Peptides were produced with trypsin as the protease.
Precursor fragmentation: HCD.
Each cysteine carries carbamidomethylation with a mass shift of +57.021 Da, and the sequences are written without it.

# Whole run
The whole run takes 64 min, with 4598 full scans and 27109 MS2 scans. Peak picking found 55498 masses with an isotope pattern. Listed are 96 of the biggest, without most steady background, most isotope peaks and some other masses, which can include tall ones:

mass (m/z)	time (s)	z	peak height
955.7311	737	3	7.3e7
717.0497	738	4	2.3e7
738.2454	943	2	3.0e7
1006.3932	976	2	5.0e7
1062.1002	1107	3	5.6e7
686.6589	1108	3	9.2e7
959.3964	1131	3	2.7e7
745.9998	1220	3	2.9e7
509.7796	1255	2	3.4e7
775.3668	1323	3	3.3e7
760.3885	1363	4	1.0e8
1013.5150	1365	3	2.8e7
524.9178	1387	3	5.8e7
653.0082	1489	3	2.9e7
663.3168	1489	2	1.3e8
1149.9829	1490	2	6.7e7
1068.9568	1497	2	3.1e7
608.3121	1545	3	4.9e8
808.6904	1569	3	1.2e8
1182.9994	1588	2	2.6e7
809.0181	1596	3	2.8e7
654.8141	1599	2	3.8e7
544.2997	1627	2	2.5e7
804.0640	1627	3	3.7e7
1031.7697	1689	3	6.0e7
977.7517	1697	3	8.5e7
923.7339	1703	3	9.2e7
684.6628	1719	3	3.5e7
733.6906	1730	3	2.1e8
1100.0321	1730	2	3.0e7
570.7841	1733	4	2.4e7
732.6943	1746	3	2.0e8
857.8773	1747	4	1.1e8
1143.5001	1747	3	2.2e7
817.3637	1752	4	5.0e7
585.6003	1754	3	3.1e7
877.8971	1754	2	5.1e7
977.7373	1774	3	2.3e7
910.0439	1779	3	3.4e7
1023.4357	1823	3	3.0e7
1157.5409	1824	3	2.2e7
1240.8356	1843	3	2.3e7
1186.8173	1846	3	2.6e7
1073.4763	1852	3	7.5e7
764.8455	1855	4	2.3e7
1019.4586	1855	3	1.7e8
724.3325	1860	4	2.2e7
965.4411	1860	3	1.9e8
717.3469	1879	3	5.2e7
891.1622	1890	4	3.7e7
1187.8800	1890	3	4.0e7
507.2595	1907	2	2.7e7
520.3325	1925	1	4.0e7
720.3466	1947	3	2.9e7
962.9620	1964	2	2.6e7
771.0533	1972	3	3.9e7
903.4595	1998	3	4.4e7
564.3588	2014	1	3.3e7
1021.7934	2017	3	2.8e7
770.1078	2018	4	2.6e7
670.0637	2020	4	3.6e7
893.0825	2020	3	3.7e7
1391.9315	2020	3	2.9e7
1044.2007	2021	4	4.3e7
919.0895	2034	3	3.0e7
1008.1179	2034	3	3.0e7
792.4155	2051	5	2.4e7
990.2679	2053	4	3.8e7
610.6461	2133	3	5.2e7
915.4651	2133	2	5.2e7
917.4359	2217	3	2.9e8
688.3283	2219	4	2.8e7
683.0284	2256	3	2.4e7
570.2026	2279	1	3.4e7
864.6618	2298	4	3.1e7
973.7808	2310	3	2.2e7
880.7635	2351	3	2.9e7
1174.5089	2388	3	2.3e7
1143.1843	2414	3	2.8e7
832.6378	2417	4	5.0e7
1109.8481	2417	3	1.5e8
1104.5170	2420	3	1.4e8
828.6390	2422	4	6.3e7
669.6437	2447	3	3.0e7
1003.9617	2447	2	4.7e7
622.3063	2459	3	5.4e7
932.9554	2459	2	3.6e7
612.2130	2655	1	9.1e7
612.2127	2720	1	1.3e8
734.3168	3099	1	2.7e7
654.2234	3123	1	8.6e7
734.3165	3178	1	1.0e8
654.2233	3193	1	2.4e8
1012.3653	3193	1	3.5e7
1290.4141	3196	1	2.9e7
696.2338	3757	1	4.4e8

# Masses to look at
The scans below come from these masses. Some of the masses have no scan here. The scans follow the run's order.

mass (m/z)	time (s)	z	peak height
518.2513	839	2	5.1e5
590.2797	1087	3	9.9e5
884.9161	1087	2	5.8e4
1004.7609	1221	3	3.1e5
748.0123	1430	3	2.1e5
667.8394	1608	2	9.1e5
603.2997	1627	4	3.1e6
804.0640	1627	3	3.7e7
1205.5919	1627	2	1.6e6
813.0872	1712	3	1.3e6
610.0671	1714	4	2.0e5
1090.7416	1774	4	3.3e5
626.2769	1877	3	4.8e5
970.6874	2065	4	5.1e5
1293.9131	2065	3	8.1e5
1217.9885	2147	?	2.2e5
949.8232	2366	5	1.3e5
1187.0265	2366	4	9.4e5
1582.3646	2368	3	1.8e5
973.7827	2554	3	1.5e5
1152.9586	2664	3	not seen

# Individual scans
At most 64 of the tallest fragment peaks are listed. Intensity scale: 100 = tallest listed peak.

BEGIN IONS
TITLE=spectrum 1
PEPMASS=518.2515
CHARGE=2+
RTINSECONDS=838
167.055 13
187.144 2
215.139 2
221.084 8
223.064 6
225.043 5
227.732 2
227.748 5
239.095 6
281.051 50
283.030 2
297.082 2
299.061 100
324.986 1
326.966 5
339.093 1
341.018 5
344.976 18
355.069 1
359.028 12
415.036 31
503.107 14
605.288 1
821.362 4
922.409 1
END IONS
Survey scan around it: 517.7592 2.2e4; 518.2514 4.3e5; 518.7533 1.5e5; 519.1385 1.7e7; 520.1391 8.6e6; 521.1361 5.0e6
Likeliest peptide: ITSEGGDGATK 0.90
Identified fragments: {"187.144": "a2+", "215.139": "b2+", "605.288": "y7+", "821.362": "y9+", "922.409": "y10+"}

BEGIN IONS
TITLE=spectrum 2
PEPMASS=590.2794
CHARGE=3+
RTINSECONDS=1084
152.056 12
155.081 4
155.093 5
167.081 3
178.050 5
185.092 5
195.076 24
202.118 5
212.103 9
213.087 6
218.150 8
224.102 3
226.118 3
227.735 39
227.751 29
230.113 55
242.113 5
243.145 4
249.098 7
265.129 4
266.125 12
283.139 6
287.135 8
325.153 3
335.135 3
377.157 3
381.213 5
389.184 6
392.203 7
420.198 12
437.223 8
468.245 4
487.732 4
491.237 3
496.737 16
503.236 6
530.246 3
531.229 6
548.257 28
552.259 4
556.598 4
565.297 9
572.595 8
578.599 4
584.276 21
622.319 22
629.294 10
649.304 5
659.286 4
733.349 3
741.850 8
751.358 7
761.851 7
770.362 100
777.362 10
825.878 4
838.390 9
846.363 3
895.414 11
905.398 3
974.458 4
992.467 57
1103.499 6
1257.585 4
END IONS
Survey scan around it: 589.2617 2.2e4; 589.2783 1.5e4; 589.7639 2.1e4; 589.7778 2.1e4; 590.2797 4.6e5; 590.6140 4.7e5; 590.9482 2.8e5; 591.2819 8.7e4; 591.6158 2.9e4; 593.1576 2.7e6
Likeliest peptide: TQGPQHQPGSEGPSYAK 0.99
Identified fragments: {"155.081": "int GP", "167.081": "int PS-H2O", "185.092": "int PS", "202.118": "a2+", "212.103": "b2-H2O+", "213.087": "b2-NH3+", "218.150": "y2+", "224.102": "int PGS-H2O", "226.118": "int PQ", "230.113": "b2+", "242.113": "int PGS", "266.125": "int QH", "283.139": "int QGP", "287.135": "b3+", "325.153": "b6++", "381.213": "y3+", "389.184": "b7++", "420.198": "int GPQH", "468.245": "y4+", "487.732": "y10-H2O++", "491.237": "int PQHQ", "496.737": "y10++", "552.259": "y11-NH3++", "556.598": "y16+++", "565.297": "y5+", "584.276": "prec-H2O+++", "622.319": "y6+", "629.294": "y12++", "649.304": "b6+", "733.349": "y7-H2O+", "741.850": "y14++", "751.358": "y7+", "761.851": "y15-NH3++", "770.362": "y15++", "777.362": "b7+", "825.878": "y16-NH3++", "838.390": "y8+", "895.414": "y9+", "974.458": "y10-H2O+", "992.467": "y10+", "1103.499": "y11-NH3+", "1257.585": "y12+"}

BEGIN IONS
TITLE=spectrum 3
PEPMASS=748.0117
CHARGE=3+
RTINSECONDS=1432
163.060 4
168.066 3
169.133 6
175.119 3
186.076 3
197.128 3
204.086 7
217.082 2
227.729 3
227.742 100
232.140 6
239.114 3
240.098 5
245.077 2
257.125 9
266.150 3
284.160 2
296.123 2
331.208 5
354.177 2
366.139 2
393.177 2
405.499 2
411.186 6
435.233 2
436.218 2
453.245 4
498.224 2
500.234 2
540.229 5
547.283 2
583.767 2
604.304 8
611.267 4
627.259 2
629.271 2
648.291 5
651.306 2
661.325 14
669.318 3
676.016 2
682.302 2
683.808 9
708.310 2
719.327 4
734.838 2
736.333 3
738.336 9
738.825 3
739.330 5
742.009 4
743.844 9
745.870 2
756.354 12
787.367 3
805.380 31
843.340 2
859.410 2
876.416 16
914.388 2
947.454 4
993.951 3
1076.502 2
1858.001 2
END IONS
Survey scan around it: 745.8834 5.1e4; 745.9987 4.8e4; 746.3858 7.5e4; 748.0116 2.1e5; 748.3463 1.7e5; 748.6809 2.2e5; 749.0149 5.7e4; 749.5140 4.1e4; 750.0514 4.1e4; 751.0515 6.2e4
Likeliest peptide: QQPVSESPPTDEAAGSGGSEVGR 0.99
Identified fragments: {"169.133": "int PV-CO", "175.119": "y1+", "197.128": "int PV", "217.082": "int SE", "232.140": "y2+", "239.114": "b2-H2O+", "240.098": "b2-NH3+", "245.077": "int DE", "257.125": "b2+", "266.150": "int PVS-H2O", "284.160": "int PVS", "331.208": "y3+", "354.177": "b3+", "411.186": "int ESPP", "435.233": "b4-H2O+", "436.218": "b4-NH3+", "453.245": "b4+", "500.234": "int PVSES", "540.229": "int PPTDE", "547.283": "y5+", "604.304": "y6+", "611.267": "int PPTDEA", "651.306": "b6-H2O+", "661.325": "y7+", "669.318": "b6+", "734.838": "y16-H2O++", "738.336": "b7-H2O+", "739.330": "b7-NH3+", "742.009": "prec-H2O+++", "743.844": "y16++", "756.354": "b7+", "805.380": "y9+", "876.416": "y10+", "947.454": "y11+", "1076.502": "y12+"}

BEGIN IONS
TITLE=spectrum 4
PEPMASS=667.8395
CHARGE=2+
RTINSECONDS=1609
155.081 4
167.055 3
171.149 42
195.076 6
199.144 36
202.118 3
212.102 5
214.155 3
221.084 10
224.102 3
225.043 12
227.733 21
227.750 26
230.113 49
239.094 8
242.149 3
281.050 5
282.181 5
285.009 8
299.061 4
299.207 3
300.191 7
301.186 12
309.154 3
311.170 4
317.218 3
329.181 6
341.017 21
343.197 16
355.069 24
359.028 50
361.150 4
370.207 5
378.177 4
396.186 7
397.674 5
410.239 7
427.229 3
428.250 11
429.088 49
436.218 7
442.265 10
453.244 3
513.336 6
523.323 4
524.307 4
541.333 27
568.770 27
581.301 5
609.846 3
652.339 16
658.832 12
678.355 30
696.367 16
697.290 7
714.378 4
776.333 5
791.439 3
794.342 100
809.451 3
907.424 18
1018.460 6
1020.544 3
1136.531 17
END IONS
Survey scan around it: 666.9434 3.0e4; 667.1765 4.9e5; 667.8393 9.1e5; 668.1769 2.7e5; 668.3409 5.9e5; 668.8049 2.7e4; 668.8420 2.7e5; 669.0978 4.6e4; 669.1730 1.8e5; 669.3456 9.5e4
Likeliest peptide: VVTQLPGATS[Phospho]PGK 0.95
Identified fragments: {"155.081": "int PG", "171.149": "a2+", "199.144": "b2+", "202.118": "int TQ-CO", "212.102": "int TQ-H2O", "214.155": "int QL-CO", "230.113": "int TQ", "242.149": "int QL", "282.181": "b3-H2O+", "300.191": "b3+", "301.186": "y3+", "311.170": "int VTQ-H2O", "329.181": "int VTQ", "343.197": "int TQL", "370.207": "y4-H3PO4+", "397.674": "y8++", "410.239": "b4-H2O+", "428.250": "b4+", "442.265": "int VTQL", "513.336": "a5+", "523.323": "b5-H2O+", "524.307": "b5-NH3+", "541.333": "b5+", "568.770": "y11++", "658.832": "prec-H2O++", "696.367": "y8-H3PO4+", "697.290": "y7+", "776.333": "y8-H2O+", "794.342": "y8+", "809.451": "y9-H3PO4+", "907.424": "y9+", "1018.460": "y10-NH3+", "1136.531": "y11+"}

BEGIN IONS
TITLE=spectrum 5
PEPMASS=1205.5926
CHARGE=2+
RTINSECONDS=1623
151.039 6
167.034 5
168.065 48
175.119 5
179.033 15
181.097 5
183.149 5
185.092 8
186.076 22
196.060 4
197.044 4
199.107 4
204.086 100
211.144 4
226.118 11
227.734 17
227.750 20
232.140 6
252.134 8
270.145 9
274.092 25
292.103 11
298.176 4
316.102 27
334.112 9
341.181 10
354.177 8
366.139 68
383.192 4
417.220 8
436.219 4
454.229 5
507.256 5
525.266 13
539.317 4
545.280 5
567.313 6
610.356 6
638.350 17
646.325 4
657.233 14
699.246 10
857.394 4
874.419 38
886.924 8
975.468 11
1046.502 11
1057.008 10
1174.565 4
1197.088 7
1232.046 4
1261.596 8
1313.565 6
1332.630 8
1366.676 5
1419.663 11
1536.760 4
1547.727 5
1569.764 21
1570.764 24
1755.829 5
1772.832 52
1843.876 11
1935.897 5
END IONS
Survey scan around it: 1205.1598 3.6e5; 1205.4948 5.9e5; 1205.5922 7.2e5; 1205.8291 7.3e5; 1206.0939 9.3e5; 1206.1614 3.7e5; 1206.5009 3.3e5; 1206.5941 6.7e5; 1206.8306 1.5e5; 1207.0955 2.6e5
Likeliest peptide: LPSPTAAPQQSASQATPMTQGQGR 0.99
Identified fragments: {"175.119": "y1+", "183.149": "a2+", "211.144": "b2+", "232.140": "y2+", "252.134": "int PTA-H2O", "270.145": "int PTA", "298.176": "b3+", "341.181": "int PTAA", "354.177": "int PQQ", "383.192": "int PSPT", "417.220": "y4+", "454.229": "int PSPTA", "525.266": "int PSPTAA", "539.317": "a6+", "545.280": "y5+", "567.313": "b6+", "610.356": "a7+", "638.350": "b7+", "646.325": "y6+", "857.394": "y8-NH3+", "874.419": "y8+", "886.924": "y17++", "975.468": "y9+", "1046.502": "y10+", "1057.008": "y21++", "1174.565": "y11+", "1197.088": "prec-NH3++", "1261.596": "y12+", "1332.630": "y13+", "1419.663": "y14+", "1536.760": "b16+", "1547.727": "y15+", "1772.832": "y17+", "1843.876": "y18+"}

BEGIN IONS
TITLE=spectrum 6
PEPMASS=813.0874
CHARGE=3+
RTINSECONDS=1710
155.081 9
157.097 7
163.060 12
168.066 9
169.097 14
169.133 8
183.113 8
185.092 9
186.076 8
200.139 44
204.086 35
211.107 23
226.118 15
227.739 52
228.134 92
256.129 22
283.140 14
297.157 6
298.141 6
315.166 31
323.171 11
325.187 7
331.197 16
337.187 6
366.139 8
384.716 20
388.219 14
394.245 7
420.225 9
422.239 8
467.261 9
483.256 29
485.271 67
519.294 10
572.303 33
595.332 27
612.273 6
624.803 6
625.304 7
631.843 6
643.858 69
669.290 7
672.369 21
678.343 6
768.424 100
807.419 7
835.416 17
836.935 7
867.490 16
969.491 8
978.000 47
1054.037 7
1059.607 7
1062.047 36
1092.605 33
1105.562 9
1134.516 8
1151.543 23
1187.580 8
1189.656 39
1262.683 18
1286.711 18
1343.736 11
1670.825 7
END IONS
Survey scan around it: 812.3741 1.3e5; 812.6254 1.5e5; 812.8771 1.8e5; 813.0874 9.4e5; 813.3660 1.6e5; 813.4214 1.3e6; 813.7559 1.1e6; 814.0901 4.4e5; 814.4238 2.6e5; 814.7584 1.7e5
Likeliest peptide: NLSPAPANSNQGPPPQVPVSPGPSK 0.99
Identified fragments: {"155.081": "int GP", "157.097": "y3-H2O++", "169.097": "int PA", "185.092": "int SP", "200.139": "a2+", "211.107": "b2-NH3+", "226.118": "int PQ", "228.134": "b2+", "256.129": "int SPA", "283.140": "int PAN", "297.157": "b3-H2O+", "298.141": "b3-NH3+", "315.166": "b3+", "323.171": "int PPQ", "325.187": "int PQV", "331.197": "y3+", "337.187": "int PAPA", "384.716": "y8++", "388.219": "y4+", "420.225": "int PPPQ", "422.239": "int PPQV", "467.261": "y5-H2O+", "483.256": "b5+", "485.271": "y5+", "519.294": "int PPPQV", "572.303": "y6+", "595.332": "y12++", "612.273": "int PANSNQ", "643.858": "y13++", "672.369": "y14++", "768.424": "y8+", "807.419": "prec-NH3+++", "836.935": "y17++", "867.490": "y9+", "969.491": "y20-NH3++", "978.000": "y20++", "1062.047": "y22++", "1092.605": "y11+", "1105.562": "y23++", "1134.516": "b12-NH3+", "1151.543": "b12+", "1189.656": "y12+", "1286.711": "y13+", "1343.736": "y14+"}

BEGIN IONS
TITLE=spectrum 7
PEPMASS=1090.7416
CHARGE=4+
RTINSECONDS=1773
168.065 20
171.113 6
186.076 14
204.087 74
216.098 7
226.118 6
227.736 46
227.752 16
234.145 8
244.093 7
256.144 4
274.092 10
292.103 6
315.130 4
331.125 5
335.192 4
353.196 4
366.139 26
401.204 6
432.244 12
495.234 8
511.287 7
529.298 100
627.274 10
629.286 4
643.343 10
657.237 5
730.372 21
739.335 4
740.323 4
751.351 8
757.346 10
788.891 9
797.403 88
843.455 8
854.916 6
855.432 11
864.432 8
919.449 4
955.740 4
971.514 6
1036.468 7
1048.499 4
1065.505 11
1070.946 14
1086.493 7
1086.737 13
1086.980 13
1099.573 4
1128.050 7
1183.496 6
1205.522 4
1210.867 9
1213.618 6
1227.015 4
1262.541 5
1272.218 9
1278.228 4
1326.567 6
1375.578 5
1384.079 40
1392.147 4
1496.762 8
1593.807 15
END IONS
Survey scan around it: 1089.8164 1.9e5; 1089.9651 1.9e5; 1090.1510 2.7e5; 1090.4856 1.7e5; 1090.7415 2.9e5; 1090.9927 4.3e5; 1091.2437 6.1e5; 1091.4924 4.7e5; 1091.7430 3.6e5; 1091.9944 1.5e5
Likeliest peptide: GISQDQQPETEAEASHCGTNPQSAQDPPWNQQISNPPTSK 0.99
Identified fragments: {"171.113": "b2+", "216.098": "int SQ", "226.118": "int QP", "234.145": "y2+", "244.093": "int QD", "256.144": "y5-H2O++", "315.130": "int AQD", "331.125": "int SQD", "335.192": "y3+", "432.244": "y4+", "495.234": "int PPWN", "511.287": "y5-H2O+", "529.298": "y5+", "627.274": "int PQSAQD", "629.286": "b6+", "643.343": "y6+", "730.372": "y7+", "739.335": "b7-H2O+", "740.323": "b7-NH3+", "751.351": "int PPWNQQ", "757.346": "b7+", "788.891": "y14-NH3++", "797.403": "y14++", "843.455": "y8+", "854.916": "y15++", "971.514": "y9+", "1070.946": "b20++", "1086.493": "prec-NH3++++", "1086.737": "prec-NH3++++ iso1", "1086.980": "prec-NH3++++ iso2", "1099.573": "y10+", "1183.496": "b22++", "1213.618": "y11+", "1227.015": "b23++", "1262.541": "b24++", "1326.567": "b25++", "1384.079": "b26++", "1496.762": "y13+", "1593.807": "y14+"}

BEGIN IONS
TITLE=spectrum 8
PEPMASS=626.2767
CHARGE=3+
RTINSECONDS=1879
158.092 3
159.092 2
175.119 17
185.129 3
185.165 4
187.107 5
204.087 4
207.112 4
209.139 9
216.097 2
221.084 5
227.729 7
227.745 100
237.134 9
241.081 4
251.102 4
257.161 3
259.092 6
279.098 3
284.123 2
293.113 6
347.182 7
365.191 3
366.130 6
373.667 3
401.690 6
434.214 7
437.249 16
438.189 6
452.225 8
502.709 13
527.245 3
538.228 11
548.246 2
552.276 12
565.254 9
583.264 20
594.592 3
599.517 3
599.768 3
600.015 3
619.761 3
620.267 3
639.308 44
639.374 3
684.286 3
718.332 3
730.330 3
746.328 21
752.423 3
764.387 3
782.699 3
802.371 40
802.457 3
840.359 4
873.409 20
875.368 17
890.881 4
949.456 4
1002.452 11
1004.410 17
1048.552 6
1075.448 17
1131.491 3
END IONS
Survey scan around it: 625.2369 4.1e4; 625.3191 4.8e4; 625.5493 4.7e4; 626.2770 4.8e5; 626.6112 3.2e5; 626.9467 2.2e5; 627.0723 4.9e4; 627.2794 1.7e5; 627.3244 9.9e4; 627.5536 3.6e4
Likeliest peptide: HVQSMYEEAYSDYVR 0.99
Identified fragments: {"158.092": "y1-NH3+", "175.119": "y1+", "209.139": "a2+", "216.097": "int QS", "237.134": "b2+", "241.081": "int EE-H2O", "251.102": "int YS", "257.161": "y2-NH3+", "259.092": "int EE", "279.098": "int DY", "293.113": "int YE", "347.182": "b3-H2O+", "365.191": "b3+", "366.130": "int YSD", "373.667": "b6++", "401.690": "y6++", "434.214": "b4-H2O+", "437.249": "y3+", "438.189": "b7++", "452.225": "b4+", "502.709": "b8++", "538.228": "b9++", "552.276": "y4+", "565.254": "b5-H2O+", "583.264": "b5+", "619.761": "b10++", "620.267": "prec-H2O+++", "639.308": "y5+", "718.332": "a6+", "746.328": "b6+", "802.371": "y6+", "873.409": "y7+", "875.368": "b7+", "1002.452": "y8+", "1004.410": "b8+", "1075.448": "b9+", "1131.491": "y9+"}

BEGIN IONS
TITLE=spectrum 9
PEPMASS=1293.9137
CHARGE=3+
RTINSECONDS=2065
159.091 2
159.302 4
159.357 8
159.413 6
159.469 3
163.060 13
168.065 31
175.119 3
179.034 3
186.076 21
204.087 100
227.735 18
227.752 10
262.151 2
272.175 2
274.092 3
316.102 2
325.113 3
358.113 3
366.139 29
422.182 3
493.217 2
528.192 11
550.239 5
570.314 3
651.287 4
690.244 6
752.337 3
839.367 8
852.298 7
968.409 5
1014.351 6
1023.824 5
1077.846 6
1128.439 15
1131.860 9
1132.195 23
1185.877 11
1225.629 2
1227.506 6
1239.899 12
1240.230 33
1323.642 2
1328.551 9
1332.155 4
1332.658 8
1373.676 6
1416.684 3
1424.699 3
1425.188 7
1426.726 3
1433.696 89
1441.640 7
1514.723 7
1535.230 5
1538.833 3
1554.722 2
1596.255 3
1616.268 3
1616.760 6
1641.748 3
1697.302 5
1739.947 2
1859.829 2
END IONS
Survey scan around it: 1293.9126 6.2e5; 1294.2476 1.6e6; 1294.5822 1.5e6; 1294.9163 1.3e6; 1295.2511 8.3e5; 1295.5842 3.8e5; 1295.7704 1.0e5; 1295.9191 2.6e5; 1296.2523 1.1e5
Likeliest peptide: WLNRPQN[Glycan:HexNAc2Hex5]ISILTVCESTTGACSR 0.90
Identified fragments: {"159.091": "immonium W", "168.065": "HexNAc-2H2O", "175.119": "y1+", "186.076": "HexNAc-H2O", "204.087": "HexNAc", "262.151": "y2+", "272.175": "a2+", "366.139": "HexHexNAc", "422.182": "y3+", "493.217": "y4+", "528.192": "Hex2HexNAc", "550.239": "y5+", "570.314": "b4+", "651.287": "y6+", "752.337": "y7+", "839.367": "y8+", "968.409": "y9+", "1023.824": "Y2+++", "1077.846": "Y3+++", "1128.439": "y10+", "1131.860": "Y4+++", "1132.195": "Y4+++ iso1", "1185.877": "Y5+++", "1227.506": "y11+", "1328.551": "y12+", "1332.155": "Y0++", "1332.658": "Y0++ iso1", "1433.696": "Y1++", "1441.640": "y13+", "1535.230": "Y2++", "1554.722": "y14+", "1616.268": "Y3++", "1616.760": "Y3++ iso1", "1641.748": "y15+"}

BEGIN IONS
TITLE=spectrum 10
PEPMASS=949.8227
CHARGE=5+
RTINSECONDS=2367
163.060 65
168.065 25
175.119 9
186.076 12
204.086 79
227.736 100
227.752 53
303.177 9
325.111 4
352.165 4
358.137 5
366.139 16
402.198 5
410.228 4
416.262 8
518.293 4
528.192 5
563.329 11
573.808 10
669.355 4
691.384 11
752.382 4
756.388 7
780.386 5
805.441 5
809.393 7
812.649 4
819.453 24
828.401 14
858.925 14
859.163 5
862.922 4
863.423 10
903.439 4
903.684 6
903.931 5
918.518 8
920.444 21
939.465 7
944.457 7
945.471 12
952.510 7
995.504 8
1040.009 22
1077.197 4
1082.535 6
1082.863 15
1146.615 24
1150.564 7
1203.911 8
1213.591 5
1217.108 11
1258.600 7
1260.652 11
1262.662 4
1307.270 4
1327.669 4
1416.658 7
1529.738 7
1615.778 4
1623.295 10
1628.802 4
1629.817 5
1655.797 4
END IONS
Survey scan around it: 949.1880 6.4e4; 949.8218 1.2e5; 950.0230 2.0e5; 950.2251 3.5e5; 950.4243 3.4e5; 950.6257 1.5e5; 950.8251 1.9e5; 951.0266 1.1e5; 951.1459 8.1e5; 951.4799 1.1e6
Likeliest peptide: VMHGGAN[Glycan:HexNAc2Hex8]ITGFQIVNNENPMVQQFIQR 0.90
Identified fragments: {"168.065": "HexNAc-2H2O", "175.119": "y1+", "186.076": "HexNAc-H2O", "204.086": "HexNAc", "303.177": "y2+", "358.137": "int NNE", "366.139": "HexHexNAc", "410.228": "y6++", "416.262": "y3+", "528.192": "Hex2HexNAc", "563.329": "y4+", "573.808": "y9++", "691.384": "y5+", "752.382": "y12++", "780.386": "b8+", "809.393": "y13++", "819.453": "y6+", "858.925": "y14++", "862.922": "Y2++++", "863.423": "b9-H2O+", "903.439": "Y3++++", "903.684": "Y3++++ iso1", "903.931": "Y3++++ iso2", "918.518": "y7+", "920.444": "b10-H2O+", "1082.535": "Y1+++", "1082.863": "Y1+++ iso1", "1146.615": "y9+", "1213.591": "b12+", "1260.652": "y10+", "1623.295": "Y1++"}

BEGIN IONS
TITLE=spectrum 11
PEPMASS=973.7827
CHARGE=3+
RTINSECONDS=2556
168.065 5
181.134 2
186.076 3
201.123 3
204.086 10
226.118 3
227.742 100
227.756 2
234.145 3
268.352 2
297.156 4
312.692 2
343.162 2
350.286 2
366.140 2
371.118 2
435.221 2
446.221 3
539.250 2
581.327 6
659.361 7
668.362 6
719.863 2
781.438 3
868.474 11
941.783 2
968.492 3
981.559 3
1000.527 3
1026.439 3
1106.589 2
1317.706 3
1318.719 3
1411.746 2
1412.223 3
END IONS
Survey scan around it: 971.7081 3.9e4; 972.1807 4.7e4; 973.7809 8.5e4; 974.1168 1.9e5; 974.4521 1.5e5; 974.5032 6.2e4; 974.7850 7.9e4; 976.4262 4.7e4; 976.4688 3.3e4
Likeliest peptide: GNDTDSGTGSTVENSSSDLNLSISSFLSK 0.60
Identified fragments: {"234.145": "y2+", "371.118": "b4-NH3+", "581.327": "y5+", "668.362": "y6+", "781.438": "y7+", "868.474": "y8+", "981.559": "y9+"}

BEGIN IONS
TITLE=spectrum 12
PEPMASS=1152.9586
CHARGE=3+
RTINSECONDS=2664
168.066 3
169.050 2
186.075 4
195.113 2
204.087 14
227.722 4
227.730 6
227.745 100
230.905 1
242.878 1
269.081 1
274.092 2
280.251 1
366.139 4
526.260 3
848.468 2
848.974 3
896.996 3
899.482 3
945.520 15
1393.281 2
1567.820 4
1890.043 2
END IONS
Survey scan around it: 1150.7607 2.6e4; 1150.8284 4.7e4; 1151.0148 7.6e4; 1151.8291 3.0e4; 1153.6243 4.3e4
Likeliest peptide: GNPSAVPAPIPCVPPLPPPPPTPPPLPPASALSEK 0.60
Identified fragments: {"526.260": "b6+", "848.468": "y17++", "848.974": "y17++ iso1", "896.996": "y18++", "899.482": "y9+", "945.520": "y19++", "1567.820": "b16+", "1890.043": "y19+"}

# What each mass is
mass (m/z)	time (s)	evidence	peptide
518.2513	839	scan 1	ITSEGGDGATK
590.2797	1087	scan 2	TQGPQHQPGSEGPSYAK
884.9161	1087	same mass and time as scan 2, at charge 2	TQGPQHQPGSEGPSYAK
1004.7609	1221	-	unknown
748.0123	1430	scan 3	QQPVSESPPTDEAAGSGGSEVGR
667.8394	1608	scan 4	VVTQLPGATS[Phospho]PGK
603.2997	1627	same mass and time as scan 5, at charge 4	LPSPTAAPQQSASQATPMTQGQGR
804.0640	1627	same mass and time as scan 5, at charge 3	LPSPTAAPQQSASQATPMTQGQGR
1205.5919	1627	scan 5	LPSPTAAPQQSASQATPMTQGQGR
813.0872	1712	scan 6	NLSPAPANSNQGPPPQVPVSPGPSK
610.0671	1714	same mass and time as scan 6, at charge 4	NLSPAPANSNQGPPPQVPVSPGPSK
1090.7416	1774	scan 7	GISQDQQPETEAEASHCGTNPQSAQDPPWNQQISNPPTSK
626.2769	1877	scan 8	HVQSMYEEAYSDYVR
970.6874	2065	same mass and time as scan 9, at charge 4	WLNRPQN[Glycan:HexNAc2Hex5]ISILTVCESTTGACSR
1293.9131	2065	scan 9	WLNRPQN[Glycan:HexNAc2Hex5]ISILTVCESTTGACSR
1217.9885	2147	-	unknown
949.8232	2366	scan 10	VMHGGAN[Glycan:HexNAc2Hex8]ITGFQIVNNENPMVQQFIQR
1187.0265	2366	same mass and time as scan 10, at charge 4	VMHGGAN[Glycan:HexNAc2Hex8]ITGFQIVNNENPMVQQFIQR
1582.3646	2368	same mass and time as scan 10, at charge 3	VMHGGAN[Glycan:HexNAc2Hex8]ITGFQIVNNENPMVQQFIQR
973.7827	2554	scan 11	GNDTDSGTGSTVENSSSDLNLSISSFLSK (uncertain)
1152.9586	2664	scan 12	GNPSAVPAPIPCVPPLPPPPPTPPPLPPASALSEK (uncertain)